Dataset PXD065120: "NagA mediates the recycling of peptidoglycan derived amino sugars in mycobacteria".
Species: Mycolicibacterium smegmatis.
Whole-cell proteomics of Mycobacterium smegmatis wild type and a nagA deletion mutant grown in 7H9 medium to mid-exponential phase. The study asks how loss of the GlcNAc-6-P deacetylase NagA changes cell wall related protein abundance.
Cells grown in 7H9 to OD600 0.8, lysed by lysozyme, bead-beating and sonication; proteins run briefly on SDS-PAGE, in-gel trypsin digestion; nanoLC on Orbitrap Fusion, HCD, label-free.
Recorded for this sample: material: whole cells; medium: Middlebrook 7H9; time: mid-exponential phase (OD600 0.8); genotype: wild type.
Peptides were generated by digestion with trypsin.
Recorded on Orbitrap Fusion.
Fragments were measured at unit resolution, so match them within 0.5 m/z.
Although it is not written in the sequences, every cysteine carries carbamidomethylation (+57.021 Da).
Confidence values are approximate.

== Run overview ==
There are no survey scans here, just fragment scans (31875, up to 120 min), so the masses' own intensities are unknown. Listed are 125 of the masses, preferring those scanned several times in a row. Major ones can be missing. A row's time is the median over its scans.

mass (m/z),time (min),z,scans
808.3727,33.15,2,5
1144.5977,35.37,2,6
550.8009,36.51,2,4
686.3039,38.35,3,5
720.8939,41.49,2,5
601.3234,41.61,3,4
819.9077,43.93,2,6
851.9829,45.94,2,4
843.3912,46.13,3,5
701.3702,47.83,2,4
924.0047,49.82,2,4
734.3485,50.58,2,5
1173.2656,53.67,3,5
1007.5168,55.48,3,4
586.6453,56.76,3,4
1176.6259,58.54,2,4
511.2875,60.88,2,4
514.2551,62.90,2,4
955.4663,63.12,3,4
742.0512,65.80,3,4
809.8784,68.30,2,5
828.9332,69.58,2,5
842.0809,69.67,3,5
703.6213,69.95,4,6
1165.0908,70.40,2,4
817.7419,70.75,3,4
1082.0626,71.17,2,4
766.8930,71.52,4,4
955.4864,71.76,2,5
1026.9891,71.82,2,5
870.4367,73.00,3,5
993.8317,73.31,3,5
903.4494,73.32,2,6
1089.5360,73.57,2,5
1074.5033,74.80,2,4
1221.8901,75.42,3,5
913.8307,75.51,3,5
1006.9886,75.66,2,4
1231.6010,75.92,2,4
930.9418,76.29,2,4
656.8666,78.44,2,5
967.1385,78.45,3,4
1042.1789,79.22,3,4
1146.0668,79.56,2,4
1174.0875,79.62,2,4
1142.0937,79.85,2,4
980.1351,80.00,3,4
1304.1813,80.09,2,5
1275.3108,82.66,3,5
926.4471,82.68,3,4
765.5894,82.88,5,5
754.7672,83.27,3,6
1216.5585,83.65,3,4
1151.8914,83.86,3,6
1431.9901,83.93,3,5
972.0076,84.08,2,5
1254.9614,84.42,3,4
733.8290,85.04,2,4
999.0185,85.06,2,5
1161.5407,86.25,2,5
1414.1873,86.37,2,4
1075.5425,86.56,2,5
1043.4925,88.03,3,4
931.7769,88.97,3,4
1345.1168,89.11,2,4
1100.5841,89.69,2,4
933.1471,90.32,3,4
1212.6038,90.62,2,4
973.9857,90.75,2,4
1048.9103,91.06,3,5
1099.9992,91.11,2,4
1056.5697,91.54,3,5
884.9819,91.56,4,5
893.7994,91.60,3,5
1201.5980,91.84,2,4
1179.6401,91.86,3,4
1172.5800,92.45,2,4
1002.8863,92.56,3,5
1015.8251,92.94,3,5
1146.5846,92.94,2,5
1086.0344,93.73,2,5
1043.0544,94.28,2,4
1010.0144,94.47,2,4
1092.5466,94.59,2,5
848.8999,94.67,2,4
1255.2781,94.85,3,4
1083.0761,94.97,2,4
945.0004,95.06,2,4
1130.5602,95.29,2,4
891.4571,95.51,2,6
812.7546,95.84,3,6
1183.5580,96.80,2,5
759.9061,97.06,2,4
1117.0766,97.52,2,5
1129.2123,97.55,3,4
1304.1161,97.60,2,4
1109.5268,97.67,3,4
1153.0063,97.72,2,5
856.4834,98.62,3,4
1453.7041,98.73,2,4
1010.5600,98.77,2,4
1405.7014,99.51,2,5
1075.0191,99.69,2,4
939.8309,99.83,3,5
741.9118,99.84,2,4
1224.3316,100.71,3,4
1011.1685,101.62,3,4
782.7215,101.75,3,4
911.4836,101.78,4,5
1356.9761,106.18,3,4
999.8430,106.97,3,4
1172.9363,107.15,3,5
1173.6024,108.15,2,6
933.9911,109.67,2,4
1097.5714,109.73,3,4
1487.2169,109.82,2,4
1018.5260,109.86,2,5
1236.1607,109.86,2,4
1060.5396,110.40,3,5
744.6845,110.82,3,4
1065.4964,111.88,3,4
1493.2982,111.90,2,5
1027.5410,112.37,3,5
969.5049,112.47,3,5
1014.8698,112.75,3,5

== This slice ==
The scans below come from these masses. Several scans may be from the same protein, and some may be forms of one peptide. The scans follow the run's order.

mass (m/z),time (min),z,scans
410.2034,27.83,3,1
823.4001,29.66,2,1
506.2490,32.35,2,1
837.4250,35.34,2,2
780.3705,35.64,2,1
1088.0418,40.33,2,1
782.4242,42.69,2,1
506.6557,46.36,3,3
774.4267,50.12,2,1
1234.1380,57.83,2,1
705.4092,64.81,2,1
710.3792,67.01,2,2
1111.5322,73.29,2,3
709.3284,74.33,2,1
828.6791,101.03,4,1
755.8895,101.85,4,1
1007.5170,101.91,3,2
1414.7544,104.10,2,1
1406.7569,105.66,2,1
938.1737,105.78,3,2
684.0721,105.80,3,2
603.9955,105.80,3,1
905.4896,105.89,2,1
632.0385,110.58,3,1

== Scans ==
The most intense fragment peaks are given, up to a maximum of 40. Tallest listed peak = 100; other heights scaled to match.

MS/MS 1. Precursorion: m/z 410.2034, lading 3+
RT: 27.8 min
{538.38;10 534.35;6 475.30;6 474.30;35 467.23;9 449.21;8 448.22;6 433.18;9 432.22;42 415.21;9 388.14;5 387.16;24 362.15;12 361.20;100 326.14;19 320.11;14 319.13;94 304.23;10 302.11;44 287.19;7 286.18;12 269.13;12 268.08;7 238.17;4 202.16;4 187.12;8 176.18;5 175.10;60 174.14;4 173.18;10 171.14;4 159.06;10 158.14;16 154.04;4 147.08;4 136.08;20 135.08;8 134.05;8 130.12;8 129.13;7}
Fragment annotation:
* 175.10 = y1 +R
* 304.23 = y2 +E
* 467.23 = y3 +Y
* 538.38 = y4 +A
* 286.18 = b2 +ER
* 158.14 = y1-NH3
* 268.08 = b2-H2O
* 269.13 = b2-NH3
* 432.22 = b3-NH3
* 136.08 = imm. Y
* 433.18 = b3-NH3 isotope
Peptide call: ERYIEAYER, very high, 99%
From: Phosphoribosylaminoimidazole-succinocarboxamide synthase (purC, A0R4I0)

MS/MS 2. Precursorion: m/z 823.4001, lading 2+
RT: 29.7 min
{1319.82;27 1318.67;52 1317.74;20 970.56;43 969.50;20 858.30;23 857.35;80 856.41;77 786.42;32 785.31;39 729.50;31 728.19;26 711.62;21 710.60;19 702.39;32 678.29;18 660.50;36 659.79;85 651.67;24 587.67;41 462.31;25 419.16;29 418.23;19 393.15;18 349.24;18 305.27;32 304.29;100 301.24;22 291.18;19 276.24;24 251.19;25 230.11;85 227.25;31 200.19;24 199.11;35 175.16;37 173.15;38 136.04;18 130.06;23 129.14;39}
Fragment annotation:
* 175.16 = y1 +R
* 304.29 = y2 +E
* 419.16 = y3 +D
* 728.19 = y6 +PPD
* 785.31 = y7 +G
* 856.41 = y8 +A
* 969.50 = y9 +L
* 1317.74 = y12 +PNH
* 659.79 = y12(2+)
* 173.15 = b2 +TA
* 230.11 = b3 +G
* 301.24 = a4
Peptide call: TAGVPNHLAGPPDDER, very high, 99%
From: Phosphoribosylaminoimidazole-succinocarboxamide synthase (purC, A0R4I0)

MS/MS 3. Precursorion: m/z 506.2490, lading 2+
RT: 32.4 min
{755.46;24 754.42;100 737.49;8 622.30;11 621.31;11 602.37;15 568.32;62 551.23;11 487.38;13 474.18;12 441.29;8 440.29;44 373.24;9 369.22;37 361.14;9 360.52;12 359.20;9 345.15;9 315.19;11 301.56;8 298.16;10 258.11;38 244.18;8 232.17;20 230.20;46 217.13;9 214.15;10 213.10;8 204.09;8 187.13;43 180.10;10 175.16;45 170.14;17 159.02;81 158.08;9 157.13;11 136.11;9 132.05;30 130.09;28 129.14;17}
Fragment annotation:
* 175.16 = y1 +R
* 369.22 = y3 +GH
* 440.29 = y4 +A
* 568.32 = y5 +Q
* 754.42 = y6 +W
* 258.11 = b2 +AW
* 157.13 = y1-H2O
* 737.49 = y6-NH3
* 230.20 = a2
* 159.02 = imm. W
* 441.29 = y4 isotope
* 755.46 = y6 isotope
Peptide call: AWWQAGHR, very high, 99%
From: Nicotinate-nucleotide--dimethylbenzimidazole phosphoribosyltransferase (cobT, A0R064)

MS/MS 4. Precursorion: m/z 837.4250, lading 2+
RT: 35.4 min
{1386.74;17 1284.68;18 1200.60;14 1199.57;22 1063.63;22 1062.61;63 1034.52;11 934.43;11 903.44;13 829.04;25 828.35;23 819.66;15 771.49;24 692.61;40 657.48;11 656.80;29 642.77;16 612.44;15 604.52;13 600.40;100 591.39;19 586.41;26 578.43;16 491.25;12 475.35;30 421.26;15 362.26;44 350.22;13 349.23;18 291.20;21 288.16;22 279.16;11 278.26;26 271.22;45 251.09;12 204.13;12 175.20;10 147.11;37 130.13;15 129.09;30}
Fragment annotation:
* 147.11 = y1 +K
* 204.13 = y2 +G
* 291.20 = y3 +S
* 362.26 = y4 +A
* 475.35 = y5 +L
* 612.44 = y6 +H
* 903.44 = y8 +YQ
* 1386.74 = y13
* 288.16 = b2 +MR
* 771.49 = b7
* 934.43 = b8 +Y
* 1062.61 = b9 +Q
* 1199.57 = b10 +H
* 600.40 = b10(2+)
* 692.61 = b12(2+) +LA
* 129.09 = y1-H2O
* 271.22 = b2-NH3
* 1034.52 = a9
* 1284.68 = a11
* 828.35 = p-H2O(2+)
* 1063.63 = b9 isotope
Peptide call: MRPALSDYQHLASGK, very high, 99%
From: Phosphoribosylaminoimidazole-succinocarboxamide synthase (purC, A0R4I0)

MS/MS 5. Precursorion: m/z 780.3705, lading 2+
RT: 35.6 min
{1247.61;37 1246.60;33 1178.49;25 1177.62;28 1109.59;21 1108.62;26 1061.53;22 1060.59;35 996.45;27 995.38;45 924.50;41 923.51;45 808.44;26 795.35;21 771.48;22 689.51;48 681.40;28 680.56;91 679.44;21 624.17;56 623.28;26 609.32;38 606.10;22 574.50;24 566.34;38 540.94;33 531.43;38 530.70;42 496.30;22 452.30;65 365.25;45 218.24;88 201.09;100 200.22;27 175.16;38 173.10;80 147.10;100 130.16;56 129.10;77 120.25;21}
Fragment annotation:
* 147.10 = y1 +K
* 218.24 = y2 +A
* 365.25 = y3 +F
* 452.30 = y4 +S
* 679.44 = y6 +NI
* 808.44 = y7 +E
* 923.51 = y8 +D
* 1060.59 = y9 +H
* 530.70 = y9(2+)
* 1246.60 = y11 +GE
* 680.56 = y12(2+) +I
* 201.09 = b2 +AE
* 995.38 = b9
* 1108.62 = b10 +I
* 129.10 = y1-H2O
* 200.22 = y2-H2O
* 1177.62 = b11-H2O
* 173.10 = a2
* 609.32 = a6
* 771.48 = p-H2O(2+)
* 120.25 = imm. F
* 996.45 = b9 isotope
* 1061.53 = y9 isotope
* 1109.59 = b10 isotope
Peptide call: AEIGEHDENISFAK, very high, 99%
From: Phosphoribosylaminoimidazole-succinocarboxamide synthase (purC, A0R4I0)

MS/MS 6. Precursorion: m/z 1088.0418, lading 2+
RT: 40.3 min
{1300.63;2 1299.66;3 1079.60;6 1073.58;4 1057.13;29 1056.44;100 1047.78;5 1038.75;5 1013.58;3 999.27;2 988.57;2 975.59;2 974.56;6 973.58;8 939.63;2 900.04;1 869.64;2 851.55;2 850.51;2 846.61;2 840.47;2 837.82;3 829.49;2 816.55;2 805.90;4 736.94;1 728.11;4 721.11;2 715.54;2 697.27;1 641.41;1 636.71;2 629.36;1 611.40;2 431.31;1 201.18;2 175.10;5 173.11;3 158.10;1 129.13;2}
Fragment annotation:
* 175.10 = y1 +R
* 1056.44 = y8
Peptide call: TLQATSACAAGSHLVFTHFR, low, 60%
From: S-adenosyl-L-methionine-dependent methyltransferase (MSMEI_1465, I7FGG5), if the peptide is right

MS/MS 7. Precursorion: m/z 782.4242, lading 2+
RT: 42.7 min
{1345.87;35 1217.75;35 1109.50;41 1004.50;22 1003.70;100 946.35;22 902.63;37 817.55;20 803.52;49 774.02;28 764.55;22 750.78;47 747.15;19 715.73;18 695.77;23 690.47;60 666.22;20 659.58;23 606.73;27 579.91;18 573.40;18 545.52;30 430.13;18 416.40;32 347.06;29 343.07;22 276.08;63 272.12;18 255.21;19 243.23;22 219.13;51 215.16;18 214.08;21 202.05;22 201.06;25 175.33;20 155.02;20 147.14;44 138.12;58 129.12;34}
Fragment annotation:
* 147.14 = y1 +K
* 690.47 = y6
* 803.52 = y7 +L
* 902.63 = y8 +V
* 1003.70 = y9 +T
* 1217.75 = y11 +DV
* 1345.87 = y13 +GA
* 747.15 = y14(2+) +M[Oxidation]
* 219.13 = b2 +AM[Oxidation]
* 276.08 = b3 +G
* 347.06 = b4 +A
* 129.12 = y1-H2O
* 201.06 = b2-H2O
* 1004.50 = y9 isotope
Peptide call: AM[Oxidation]GADVTVLSQSLKK, very high, 99%
From: NADP-dependent alcohol dehydrogenase C 1 (adhc1, P0CH36)

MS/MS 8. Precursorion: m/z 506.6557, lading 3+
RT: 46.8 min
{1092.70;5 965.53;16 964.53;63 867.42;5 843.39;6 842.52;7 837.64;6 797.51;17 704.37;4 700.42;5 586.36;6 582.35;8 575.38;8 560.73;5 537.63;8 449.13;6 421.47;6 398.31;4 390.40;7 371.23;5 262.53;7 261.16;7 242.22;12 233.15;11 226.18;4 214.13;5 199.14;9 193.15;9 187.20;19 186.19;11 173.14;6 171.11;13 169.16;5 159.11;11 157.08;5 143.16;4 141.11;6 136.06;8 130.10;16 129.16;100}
Fragment annotation:
* 159.11 = y3(2+) +AVK
* 837.64 = y9
* 560.73 = y12(2+) +IGL
* 129.16 = y1-H2O
Peptide call: KVAVIGLGGLGHVAVK, high, 90%
From: NADP-dependent alcohol dehydrogenase C 1 (adhc1, P0CH36)

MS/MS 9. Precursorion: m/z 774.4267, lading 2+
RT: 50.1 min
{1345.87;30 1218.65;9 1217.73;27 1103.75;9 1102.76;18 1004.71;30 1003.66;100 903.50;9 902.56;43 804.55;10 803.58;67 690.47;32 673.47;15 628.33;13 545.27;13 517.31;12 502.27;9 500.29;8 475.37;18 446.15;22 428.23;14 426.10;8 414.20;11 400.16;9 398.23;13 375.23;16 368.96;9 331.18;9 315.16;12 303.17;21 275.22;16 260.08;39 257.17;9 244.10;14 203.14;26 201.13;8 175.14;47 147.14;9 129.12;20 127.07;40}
Against scan 7, this peptide measures about 16.00 Da lighter. Shared peaks include scan 7's y1, y6, y7, y8, y9, y11 and y13. Shifted by that mass: scan 7's b2 to 203.14, b3 to 260.08, b4 to 331.18.
Fragment annotation:
* 147.14 = y1 +K
* 275.22 = y2 +K
* 475.37 = y4 +SL
* 690.47 = y6 +SQ
* 803.58 = y7 +L
* 902.56 = y8 +V
* 1003.66 = y9 +T
* 502.27 = y9(2+)
* 1102.76 = y10 +V
* 1217.73 = y11 +D
* 1345.87 = y13 +GA
* 203.14 = b2 +AM
* 260.08 = b3 +G
* 331.18 = b4 +A
* 446.15 = b5 +D
* 545.27 = b6 +V
* 129.12 = y1-H2O
* 257.17 = y2-H2O
* 428.23 = b5-H2O
* 628.33 = b7-H2O
* 175.14 = a2
* 303.17 = a4
* 517.31 = a6
* 673.47 = y6-NH3 or y13(2+)
* 804.55 = y7 isotope
* 903.50 = y8 isotope
* 1004.71 = y9 isotope
* 1103.75 = y10 isotope
* 1218.65 = y11 isotope
Peptide call: AMGADVTVLSQSLKK, very high, 99%
From: NADP-dependent alcohol dehydrogenase C 1 (adhc1, P0CH36)

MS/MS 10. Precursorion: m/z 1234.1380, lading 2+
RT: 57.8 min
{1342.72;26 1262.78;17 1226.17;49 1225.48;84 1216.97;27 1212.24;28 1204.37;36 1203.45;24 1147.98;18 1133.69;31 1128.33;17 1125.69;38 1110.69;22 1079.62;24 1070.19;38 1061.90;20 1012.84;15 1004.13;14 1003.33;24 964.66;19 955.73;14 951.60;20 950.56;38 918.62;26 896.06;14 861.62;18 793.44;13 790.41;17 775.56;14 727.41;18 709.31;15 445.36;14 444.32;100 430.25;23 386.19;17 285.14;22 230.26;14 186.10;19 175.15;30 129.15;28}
Relative to scan 2, this peptide measures about 821.48 Da heavier. Shared peaks include scan 2's b3 and y1. Moved by the same mass, divided by the ion's charge: scan 2's y2 to 1125.69 (y10 here), y12(2+) to 1070.19 (y20(2+) here).
Fragment annotation:
* 175.15 = y1 +R
* 444.32 = y4 +VLG
* 727.41 = y7 +PAD
* 1125.69 = y10 +ERI
* 775.56 = y14(2+)
* 896.06 = y17(2+) +LAG
* 964.66 = y18(2+) +H
* 1070.19 = y20(2+) +PN
* 230.26 = b3 +TAG
* 790.41 = b8
* 861.62 = b9 +A
* 918.62 = b10 +G
* 1342.72 = b14
* 1012.84 = b20(2+) or y19-H2O(2+)
* 1225.48 = p-H2O(2+)
* 445.36 = y4 isotope
Peptide call: TAGVPNHLAGPPDDERIPADVLGR, very high, 99%
From: Phosphoribosylaminoimidazole-succinocarboxamide synthase (purC, A0R4I0)

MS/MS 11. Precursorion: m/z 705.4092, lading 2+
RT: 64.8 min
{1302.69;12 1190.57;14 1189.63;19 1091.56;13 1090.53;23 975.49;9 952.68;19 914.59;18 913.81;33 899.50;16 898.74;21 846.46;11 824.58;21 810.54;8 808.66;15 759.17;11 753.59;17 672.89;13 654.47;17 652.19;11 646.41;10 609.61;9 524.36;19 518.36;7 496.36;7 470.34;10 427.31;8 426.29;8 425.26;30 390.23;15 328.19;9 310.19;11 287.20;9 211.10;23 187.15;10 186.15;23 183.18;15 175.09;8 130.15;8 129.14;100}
Fragment annotation:
* 175.09 = y1 +R
* 470.34 = y4 +PVV
* 654.47 = y6 +AL
* 753.59 = y7 +V
* 824.58 = y8 +A
* 952.68 = y10 +GA
* 518.36 = y11-H2O(2+)
Peptide call: LGEGTGAAVALPVVR, high, 90%
From: Nicotinate-nucleotide--dimethylbenzimidazole phosphoribosyltransferase (cobT, A0R064)

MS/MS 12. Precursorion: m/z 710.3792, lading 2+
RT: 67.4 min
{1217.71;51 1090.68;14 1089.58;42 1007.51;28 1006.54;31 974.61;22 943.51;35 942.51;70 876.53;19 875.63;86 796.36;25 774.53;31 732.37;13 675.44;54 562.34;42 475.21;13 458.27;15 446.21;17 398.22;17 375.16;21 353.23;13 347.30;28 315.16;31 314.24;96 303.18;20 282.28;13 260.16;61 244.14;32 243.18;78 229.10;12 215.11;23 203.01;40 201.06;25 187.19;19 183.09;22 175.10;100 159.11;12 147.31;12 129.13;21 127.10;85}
Compared with scan 9, this peptide measures about 128.10 Da lighter. Shared peaks include that scan's b2, b5 and y1. Moved by the same mass: scan 9's y4 to 347.30 (y3 here), y6 to 562.34 (y5 here), y7 to 675.44 (y6 here), y8 to 774.53 (y7 here), y9 to 875.63 (y8 here).
Fragment annotation:
* 147.31 = y1 +K
* 347.30 = y3 +SL
* 475.21 = y4 +Q
* 562.34 = y5 +S
* 675.44 = y6 +L
* 774.53 = y7 +V
* 875.63 = y8 +T
* 974.61 = y9 +V
* 1089.58 = y10 +D
* 1217.71 = y12 +GA
* 203.01 = b2 +AM
* 446.21 = b5 +GAD
* 129.13 = y1-H2O
* 243.18 = y2-NH3
* 458.27 = y4-NH3
* 175.10 = a2
* 303.18 = a4
* 260.16 = b3 or y2
* 876.53 = y8 isotope
* 1090.68 = y10 isotope
Peptide call: AMGADVTVLSQSLK, very high, 99%
From: NADP-dependent alcohol dehydrogenase C 1 (adhc1, P0CH36)

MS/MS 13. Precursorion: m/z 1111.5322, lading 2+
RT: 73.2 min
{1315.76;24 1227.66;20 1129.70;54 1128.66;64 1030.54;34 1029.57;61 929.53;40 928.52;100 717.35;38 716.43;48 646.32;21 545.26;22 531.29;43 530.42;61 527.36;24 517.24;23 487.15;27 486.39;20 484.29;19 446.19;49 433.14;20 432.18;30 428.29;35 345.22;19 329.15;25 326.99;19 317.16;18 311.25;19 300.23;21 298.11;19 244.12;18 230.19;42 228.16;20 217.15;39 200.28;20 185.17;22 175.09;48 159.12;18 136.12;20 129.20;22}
Fragment annotation:
* 175.09 = y1 +R
* 317.16 = y3 +AA
* 530.42 = y6 +AAA
* 716.43 = y8 +AD
* 928.52 = y10 +PD
* 1029.57 = y11 +T
* 1128.66 = y12 +V
* 1227.66 = y13 +V
* 217.15 = b2 +TD
* 446.19 = b4 +TQ
* 545.26 = b5 +V
* 646.32 = b6 +T
* 228.16 = y2-H2O
* 428.29 = b4-H2O
* 527.36 = b5-H2O
* 517.24 = a5
* 300.23 = b3-H2O or y3-NH3
* 929.53 = y10 isotope
* 1030.54 = y11 isotope
* 1129.70 = y12 isotope
Peptide call: TDTQVTFDSVVTPDADAAAAAR, very high, 99%
From: Nicotinate-nucleotide--dimethylbenzimidazole phosphoribosyltransferase (cobT, A0R064)

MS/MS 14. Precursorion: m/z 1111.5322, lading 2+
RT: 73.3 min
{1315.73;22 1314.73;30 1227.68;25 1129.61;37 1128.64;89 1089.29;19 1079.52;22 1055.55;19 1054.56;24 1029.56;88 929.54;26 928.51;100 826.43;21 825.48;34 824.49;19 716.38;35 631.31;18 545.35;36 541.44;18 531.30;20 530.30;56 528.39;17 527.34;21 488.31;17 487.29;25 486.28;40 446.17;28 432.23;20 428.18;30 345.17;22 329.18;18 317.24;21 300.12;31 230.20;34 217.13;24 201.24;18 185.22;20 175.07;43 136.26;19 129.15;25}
The same precursor as scan 13 and at about the same time. Recurring here: scan 13's y1, y3, y6, y8, y10, y11, y12 and y13.
Fragment annotation:
* 175.07 = y1 +R
* 317.24 = y3 +AA
* 530.30 = y6 +AAA
* 716.38 = y8 +AD
* 928.51 = y10 +PD
* 1029.56 = y11 +T
* 1128.64 = y12 +V
* 1227.68 = y13 +V
* 1314.73 = y14 +S
* 217.13 = b2 +TD
* 446.17 = b4 +TQ
* 545.35 = b5 +V
* 300.12 = b3-H2O
* 428.18 = b4-H2O
* 527.34 = b5-H2O
* 531.30 = y6 isotope
* 929.54 = y10 isotope
* 1129.61 = y12 isotope
* 1315.73 = y14 isotope
Peptide call: TDTQVTFDSVVTPDADAAAAAR, very high, 99%
From: Nicotinate-nucleotide--dimethylbenzimidazole phosphoribosyltransferase (cobT, A0R064)

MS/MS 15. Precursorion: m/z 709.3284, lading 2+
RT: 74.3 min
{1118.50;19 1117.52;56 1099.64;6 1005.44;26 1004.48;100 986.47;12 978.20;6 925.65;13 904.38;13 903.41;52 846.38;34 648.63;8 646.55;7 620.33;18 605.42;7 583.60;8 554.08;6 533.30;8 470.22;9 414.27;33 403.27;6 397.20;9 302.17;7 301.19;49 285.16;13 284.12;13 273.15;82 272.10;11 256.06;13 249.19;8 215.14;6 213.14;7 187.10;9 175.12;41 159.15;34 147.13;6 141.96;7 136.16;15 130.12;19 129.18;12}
Fragment annotation:
* 175.12 = y1 +R
* 533.30 = y4 +GWD
* 620.33 = y5 +S
* 846.38 = y7 +PE
* 903.41 = y8 +G
* 1004.48 = y9 +T
* 1117.52 = y10 +L
* 301.19 = b2 +NW
* 414.27 = b3 +L
* 272.10 = y2-H2O
* 986.47 = y9-H2O
* 1099.64 = y10-H2O
* 284.12 = b2-NH3
* 397.20 = b3-NH3
* 273.15 = a2
* 159.15 = imm. W
* 904.38 = y8 isotope
* 1005.44 = y9 isotope
* 1118.50 = y10 isotope
Peptide call: NWLTGPESGWDR, very high, 99%
From: Phosphoribosylaminoimidazole-succinocarboxamide synthase (purC, A0R4I0)

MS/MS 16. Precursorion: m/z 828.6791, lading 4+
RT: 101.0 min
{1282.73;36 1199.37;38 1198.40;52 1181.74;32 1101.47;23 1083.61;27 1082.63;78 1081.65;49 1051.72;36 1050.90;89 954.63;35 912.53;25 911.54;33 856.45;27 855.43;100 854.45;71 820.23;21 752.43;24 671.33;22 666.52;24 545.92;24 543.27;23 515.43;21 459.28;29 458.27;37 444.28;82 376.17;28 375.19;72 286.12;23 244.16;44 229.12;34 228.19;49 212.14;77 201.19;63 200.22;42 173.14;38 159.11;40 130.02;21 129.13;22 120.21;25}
Fragment annotation:
* 854.45 = y7
* 911.54 = y8 +G
* 1050.90 = y20(2+)
* 1198.40 = y23(2+) +PVV
* 201.19 = b2 +AE
* 444.28 = b4 +WG
* 543.27 = b5 +V
* 752.43 = b14(2+)
* 129.13 = y1-H2O
* 173.14 = a2
* 515.43 = a5
* 159.11 = imm. W
* 912.53 = y8 isotope
Peptide call: AEWGVPNYPVVPGHEIAGVVTEVGSEVTKYK, high, 90%
From: NADP-dependent alcohol dehydrogenase C 1 (adhc1, P0CH36)

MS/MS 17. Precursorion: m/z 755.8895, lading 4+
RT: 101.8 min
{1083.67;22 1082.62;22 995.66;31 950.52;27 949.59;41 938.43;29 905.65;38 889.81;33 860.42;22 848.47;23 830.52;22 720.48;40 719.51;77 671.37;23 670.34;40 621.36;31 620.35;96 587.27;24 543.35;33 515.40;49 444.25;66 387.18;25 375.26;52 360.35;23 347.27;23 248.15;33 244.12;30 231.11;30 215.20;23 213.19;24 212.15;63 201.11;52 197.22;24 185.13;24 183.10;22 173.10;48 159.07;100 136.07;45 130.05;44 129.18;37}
Against scan 16, the neutral mass is about 291.16 Da lighter. Recurring here: scan 16's b2, b4 and b5. Shifted by that mass: scan 16's y8 to 620.35 (y6 here).
Fragment annotation:
* 248.15 = y2 +TK
* 347.27 = y3 +V
* 620.35 = y6 +GSE
* 719.51 = y7 +V
* 360.35 = y7(2+)
* 848.47 = y8 +E
* 949.59 = y9 +T
* 201.11 = b2 +AE
* 387.18 = b3 +W
* 444.25 = b4 +G
* 543.35 = b5 +V
* 129.18 = y1-H2O
* 231.11 = y2-NH3
* 830.52 = y8-H2O
* 183.10 = b2-H2O
* 173.10 = a2
* 136.07 = imm. Y
* 159.07 = imm. W
* 621.36 = y6 isotope
* 720.48 = y7 isotope
* 950.52 = y9 isotope
Peptide call: AEWGVPNYPVVPGHEIAGVVTEVGSEVTK, high, 90%
From: NADP-dependent alcohol dehydrogenase C 1 (adhc1, P0CH36)

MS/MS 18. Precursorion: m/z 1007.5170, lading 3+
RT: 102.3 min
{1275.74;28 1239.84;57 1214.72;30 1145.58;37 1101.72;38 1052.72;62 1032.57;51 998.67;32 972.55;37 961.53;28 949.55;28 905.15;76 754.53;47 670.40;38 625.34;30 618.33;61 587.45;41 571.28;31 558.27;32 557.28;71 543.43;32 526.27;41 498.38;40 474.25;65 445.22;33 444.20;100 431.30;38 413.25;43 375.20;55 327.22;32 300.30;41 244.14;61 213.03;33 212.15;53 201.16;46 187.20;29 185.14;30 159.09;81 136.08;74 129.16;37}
Same neutral mass as scan 17, at another charge and at about the same time. Shared peaks include scan 17's b2, b4, b5 and y9.
Fragment annotation:
* 949.55 = y9
* 1275.74 = y13
* 905.15 = y18(2+)
* 1052.72 = y21(2+) +PVV
* 1239.84 = y24(2+) +PNY
* 201.16 = b2 +AE
* 444.20 = b4 +WG
* 543.43 = b5 +V
* 754.53 = b7 +PN
* 129.16 = y1-H2O
* 136.08 = imm. Y
* 159.09 = imm. W
* 445.22 = b4 isotope
Peptide call: AEWGVPNYPVVPGHEIAGVVTEVGSEVTK, high, 90%
From: NADP-dependent alcohol dehydrogenase C 1 (adhc1, P0CH36)

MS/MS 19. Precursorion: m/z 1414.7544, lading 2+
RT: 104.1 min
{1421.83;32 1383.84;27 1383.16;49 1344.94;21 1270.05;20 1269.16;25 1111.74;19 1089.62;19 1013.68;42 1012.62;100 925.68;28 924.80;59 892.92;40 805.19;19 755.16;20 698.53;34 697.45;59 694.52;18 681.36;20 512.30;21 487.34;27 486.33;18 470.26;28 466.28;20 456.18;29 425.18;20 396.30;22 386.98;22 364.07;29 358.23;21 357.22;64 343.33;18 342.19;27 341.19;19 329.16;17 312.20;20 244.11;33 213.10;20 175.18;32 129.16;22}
Fragment annotation:
* 175.18 = y1 +R
* 487.34 = y4 +LAQ
* 697.45 = y6 +PL
* 1012.62 = y9 +PAF
* 1111.74 = y10 +V
* 924.80 = y16(2+)
* 357.22 = b4
* 470.26 = b5 +L
* 681.36 = b7-NH3
* 329.16 = a4
* 358.23 = b4 isotope
* 698.53 = y6 isotope
* 1013.68 = y9 isotope
Peptide call: LDGALVELGLPEHPM[Oxidation]EVPAFPLLAQR, high, 90%
From: NADP-dependent alcohol dehydrogenase C 1 (adhc1, P0CH36)

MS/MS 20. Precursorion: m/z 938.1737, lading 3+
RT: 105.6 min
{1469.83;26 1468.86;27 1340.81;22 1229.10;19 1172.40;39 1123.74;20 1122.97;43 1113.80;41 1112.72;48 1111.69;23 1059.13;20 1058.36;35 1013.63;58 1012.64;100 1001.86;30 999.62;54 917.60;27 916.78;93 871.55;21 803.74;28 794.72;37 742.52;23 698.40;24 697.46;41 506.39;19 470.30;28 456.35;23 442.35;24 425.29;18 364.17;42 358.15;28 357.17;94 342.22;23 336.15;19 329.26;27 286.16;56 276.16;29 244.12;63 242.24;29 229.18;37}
Against scan 19, the neutral mass is about 15.99 Da lighter. Shared peaks include scan 19's b4, b5, y6, y9 and y10. Shifted by that mass, divided by the ion's charge: scan 19's y16(2+) to 916.78.
Fragment annotation:
* 244.12 = y4(2+)
* 697.46 = y6 +PL
* 1012.64 = y9 +PAF
* 1111.69 = y10 +V
* 1468.86 = y13 +PME
* 803.74 = y14(2+) +H
* 916.78 = y16(2+) +PE
* 1001.86 = y18(2+) +GL
* 1058.36 = y19(2+) +L
* 1122.97 = y20(2+) +E
* 1172.40 = y21(2+) +V
* 1229.10 = y22(2+) +L
* 229.18 = b2 +LD
* 286.16 = b3 +G
* 357.17 = b4 +A
* 470.30 = b5 +L
* 329.26 = a4
* 442.35 = a5
* 358.15 = b4 isotope
* 1013.63 = y9 isotope
* 1469.83 = y13 isotope
Peptide call: LDGALVELGLPEHPMEVPAFPLLAQR, very high, 99%
From: NADP-dependent alcohol dehydrogenase C 1 (adhc1, P0CH36)

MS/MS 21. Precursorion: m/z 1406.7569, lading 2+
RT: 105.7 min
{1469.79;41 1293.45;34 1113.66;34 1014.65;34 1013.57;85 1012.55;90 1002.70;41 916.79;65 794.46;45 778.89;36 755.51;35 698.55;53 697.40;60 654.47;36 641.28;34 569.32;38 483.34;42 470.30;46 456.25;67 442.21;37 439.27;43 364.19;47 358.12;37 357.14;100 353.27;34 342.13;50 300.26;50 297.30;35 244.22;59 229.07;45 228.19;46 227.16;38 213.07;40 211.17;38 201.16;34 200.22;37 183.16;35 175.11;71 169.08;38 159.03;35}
The same neutral mass as scan 20, at another charge and at about the same time. The peaks in common include that scan's b4, b5, y6, y9 and y16(2+).
Fragment annotation:
* 175.11 = y1 +R
* 697.40 = y6
* 1012.55 = y9 +PAF
* 916.79 = y16(2+)
* 357.14 = b4
* 470.30 = b5 +L
* 569.32 = b6 +V
* 211.17 = b2-H2O
* 442.21 = a5
Peptide call: LDGALVELGLPEHPMEVPAFPLLAQR, high, 90%
From: NADP-dependent alcohol dehydrogenase C 1 (adhc1, P0CH36)

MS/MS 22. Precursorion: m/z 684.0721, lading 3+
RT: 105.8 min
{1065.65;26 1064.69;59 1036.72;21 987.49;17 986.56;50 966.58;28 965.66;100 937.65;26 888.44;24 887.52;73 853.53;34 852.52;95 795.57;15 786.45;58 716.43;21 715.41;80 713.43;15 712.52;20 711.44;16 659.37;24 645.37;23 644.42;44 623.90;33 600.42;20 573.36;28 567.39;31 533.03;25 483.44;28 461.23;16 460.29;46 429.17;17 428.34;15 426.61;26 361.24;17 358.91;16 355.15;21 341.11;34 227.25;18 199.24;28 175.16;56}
Fragment annotation:
* 175.16 = y1 +R
* 361.24 = y3 +AD
* 460.29 = y4 +V
* 573.36 = y5 +L
* 644.42 = y6 +A
* 715.41 = y7 +A
* 786.45 = y8 +A
* 887.52 = y9 +T
* 986.56 = y10 +V
* 355.15 = b3 +RTP
* 567.39 = b5 +VL
* 341.11 = b6(2+) +L
* 795.57 = b7 +D
* 852.52 = b8 +G
* 965.66 = b9 +L
* 483.44 = b9(2+)
* 1064.69 = b10 +V
* 533.03 = b10(2+)
* 623.90 = b12-H2O(2+)
* 659.37 = b13-H2O(2+)
* 937.65 = a9
* 461.23 = y4 isotope
* 645.37 = y6 isotope
* 716.43 = y7 isotope
* 853.53 = b8 isotope
* 888.44 = y9 isotope
* 966.58 = b9 isotope
* 987.49 = y10 isotope
* 1065.65 = b10 isotope
Peptide call: RTPVLLDGLVVTAAALVADR, very high, 99%
From: Nicotinate-nucleotide--dimethylbenzimidazole phosphoribosyltransferase (cobT, A0R064)

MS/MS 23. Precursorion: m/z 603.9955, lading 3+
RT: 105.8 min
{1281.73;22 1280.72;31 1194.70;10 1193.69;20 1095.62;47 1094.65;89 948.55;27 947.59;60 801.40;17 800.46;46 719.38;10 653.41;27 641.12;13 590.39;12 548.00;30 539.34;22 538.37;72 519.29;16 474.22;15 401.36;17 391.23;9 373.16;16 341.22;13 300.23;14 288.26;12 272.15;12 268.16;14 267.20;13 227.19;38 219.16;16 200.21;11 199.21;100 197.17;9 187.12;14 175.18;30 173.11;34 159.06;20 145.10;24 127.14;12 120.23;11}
Fragment annotation:
* 175.18 = y1 +R
* 288.26 = y2 +L
* 145.10 = y2(2+)
* 401.36 = y3 +L
* 538.37 = y4 +H
* 653.41 = y5 +D
* 800.46 = y6 +F
* 947.59 = y7 +F
* 474.22 = y7(2+)
* 1094.65 = y8 +F
* 548.00 = y8(2+)
* 1193.69 = y9 +V
* 1280.72 = y10 +S
* 641.12 = y10(2+)
* 227.19 = b2 +IL
* 199.21 = a2
* 300.23 = a3
* 120.23 = imm. F
* 539.34 = y4 isotope
* 801.40 = y6 isotope
* 948.55 = y7 isotope
* 1095.62 = y8 isotope
* 1194.70 = y9 isotope
* 1281.73 = y10 isotope
Peptide call: ILTAMSVFFFDHLLR, very high, 99%
From: Phosphoribosylaminoimidazole-succinocarboxamide synthase (purC, A0R4I0)

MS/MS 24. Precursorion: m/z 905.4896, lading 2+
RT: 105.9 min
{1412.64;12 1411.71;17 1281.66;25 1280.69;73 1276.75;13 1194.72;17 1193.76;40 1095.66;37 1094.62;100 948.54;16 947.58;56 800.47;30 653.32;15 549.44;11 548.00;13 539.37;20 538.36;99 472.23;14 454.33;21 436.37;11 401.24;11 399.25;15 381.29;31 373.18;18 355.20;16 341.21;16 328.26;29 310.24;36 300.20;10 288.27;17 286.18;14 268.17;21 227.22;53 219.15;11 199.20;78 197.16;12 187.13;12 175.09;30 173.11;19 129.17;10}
Same neutral mass as scan 23, at another charge and at about the same time. The peaks in common include scan 23's y4, y5, y6, y7, y8, y8(2+), y9 and y10.
Fragment annotation:
* 175.09 = y1 +R
* 288.27 = y2 +L
* 401.24 = y3 +L
* 538.36 = y4 +H
* 653.32 = y5 +D
* 800.47 = y6 +F
* 947.58 = y7 +F
* 1094.62 = y8 +F
* 548.00 = y8(2+)
* 1193.76 = y9 +V
* 1280.69 = y10 +S
* 1411.71 = y11 +M
* 227.22 = b2 +IL
* 328.26 = b3 +T
* 399.25 = b4 +A
* 310.24 = b3-H2O
* 381.29 = b4-H2O
* 199.20 = a2
* 300.20 = a3
* 539.37 = y4 isotope
* 948.54 = y7 isotope
* 1095.66 = y8 isotope
* 1194.72 = y9 isotope
* 1281.66 = y10 isotope
* 1412.64 = y11 isotope
Peptide call: ILTAMSVFFFDHLLR, very high, 99%
From: Phosphoribosylaminoimidazole-succinocarboxamide synthase (purC, A0R4I0)

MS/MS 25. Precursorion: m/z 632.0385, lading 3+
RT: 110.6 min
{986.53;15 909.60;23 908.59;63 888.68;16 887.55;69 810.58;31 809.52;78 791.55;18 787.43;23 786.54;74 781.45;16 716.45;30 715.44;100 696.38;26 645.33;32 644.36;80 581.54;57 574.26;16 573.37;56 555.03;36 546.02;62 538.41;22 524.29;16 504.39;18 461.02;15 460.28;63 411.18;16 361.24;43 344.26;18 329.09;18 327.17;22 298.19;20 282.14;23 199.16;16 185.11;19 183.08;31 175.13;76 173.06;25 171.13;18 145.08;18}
Against scan 22, the neutral mass is about 156.10 Da lighter. Shared peaks include that scan's y3, y4, y5, y6, y7, y8, y9 and y10. Moved by the same mass: scan 22's b3 to 199.16 (b2 here), b5 to 411.18 (b4 here), b8 to 696.38 (b7 here), b9 to 809.52 (b8 here), b10 to 908.59 (b9 here).
Fragment annotation:
* 175.13 = y1 +R
* 361.24 = y3 +AD
* 460.28 = y4 +V
* 573.37 = y5 +L
* 644.36 = y6 +A
* 715.44 = y7 +A
* 786.54 = y8 +A
* 887.55 = y9 +T
* 986.53 = y10 +V
* 199.16 = b2 +TP
* 298.19 = b3 +V
* 411.18 = b4 +L
* 524.29 = b5 +L
* 696.38 = b7 +DG
* 809.52 = b8 +L
* 908.59 = b9 +V
* 504.39 = b10(2+) +V
* 555.03 = b11(2+) +T
* 344.26 = y3-NH3
* 791.55 = b8-H2O
* 546.02 = b11-H2O(2+)
* 581.54 = b12-H2O(2+)
* 171.13 = a2
* 574.26 = y5 isotope
* 645.33 = y6 isotope
* 716.45 = y7 isotope
* 787.43 = y8 isotope
* 810.58 = b8 isotope
* 888.68 = y9 isotope
* 909.60 = b9 isotope
Peptide call: TPVLLDGLVVTAAALVADR, very high, 99%
From: Nicotinate-nucleotide--dimethylbenzimidazole phosphoribosyltransferase (cobT, A0R064)

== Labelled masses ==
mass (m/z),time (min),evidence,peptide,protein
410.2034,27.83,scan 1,ERYIEAYER,purC
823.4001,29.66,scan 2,TAGVPNHLAGPPDDER,purC
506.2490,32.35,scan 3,AWWQAGHR,cobT
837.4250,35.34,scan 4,MRPALSDYQHLASGK,purC
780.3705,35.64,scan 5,AEIGEHDENISFAK,purC
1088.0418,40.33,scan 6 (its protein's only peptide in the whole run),TLQATSACAAGSHLVFTHFR (uncertain),"S-adenosyl-L-methionine-dependent methyltransferase (I7FGG5), if the peptide is right (rests on one peptide)"
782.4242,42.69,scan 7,AM[Oxidation]GADVTVLSQSLKK,adhc1
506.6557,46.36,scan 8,KVAVIGLGGLGHVAVK,adhc1
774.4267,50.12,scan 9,AMGADVTVLSQSLKK,adhc1
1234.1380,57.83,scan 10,TAGVPNHLAGPPDDERIPADVLGR,purC
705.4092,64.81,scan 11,LGEGTGAAVALPVVR,cobT
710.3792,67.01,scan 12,AMGADVTVLSQSLK,adhc1
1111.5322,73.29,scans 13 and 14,TDTQVTFDSVVTPDADAAAAAR,cobT
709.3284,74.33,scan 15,NWLTGPESGWDR,purC
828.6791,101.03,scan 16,AEWGVPNYPVVPGHEIAGVVTEVGSEVTKYK,adhc1
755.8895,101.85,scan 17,AEWGVPNYPVVPGHEIAGVVTEVGSEVTK,adhc1
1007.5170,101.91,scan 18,AEWGVPNYPVVPGHEIAGVVTEVGSEVTK,adhc1
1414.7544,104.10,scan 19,LDGALVELGLPEHPM[Oxidation]EVPAFPLLAQR,adhc1
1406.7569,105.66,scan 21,LDGALVELGLPEHPMEVPAFPLLAQR,adhc1
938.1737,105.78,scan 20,LDGALVELGLPEHPMEVPAFPLLAQR,adhc1
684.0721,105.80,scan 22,RTPVLLDGLVVTAAALVADR,cobT
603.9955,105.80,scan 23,ILTAMSVFFFDHLLR,purC
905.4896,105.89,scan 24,ILTAMSVFFFDHLLR,purC
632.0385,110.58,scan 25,TPVLLDGLVVTAAALVADR,cobT

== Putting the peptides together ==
- Scans 1, 2, 4, 5, 10, 15, 23 and 24: 7 peptides of Phosphoribosylaminoimidazole-succinocarboxamide synthase (purC, A0R4I0). These scans cover residues 1-15, 52-90, 150-163, 249-260 and 279-287 of its 299 residues.
- Scans 3, 11, 13, 14, 22 and 25: 5 peptides of Nicotinate-nucleotide--dimethylbenzimidazole phosphoribosyltransferase (cobT, A0R064). These scans cover residues 2-23, 259-278, 285-292 and 317-331 of its 351 residues.
- Scans 7, 8, 9, 12, 16, 17, 18, 19, 20 and 21: 6 peptides of NADP-dependent alcohol dehydrogenase C 1 (adhc1, P0CH36). These scans cover residues 50-80, 178-193, 197-211 and 261-286 of its 349 residues.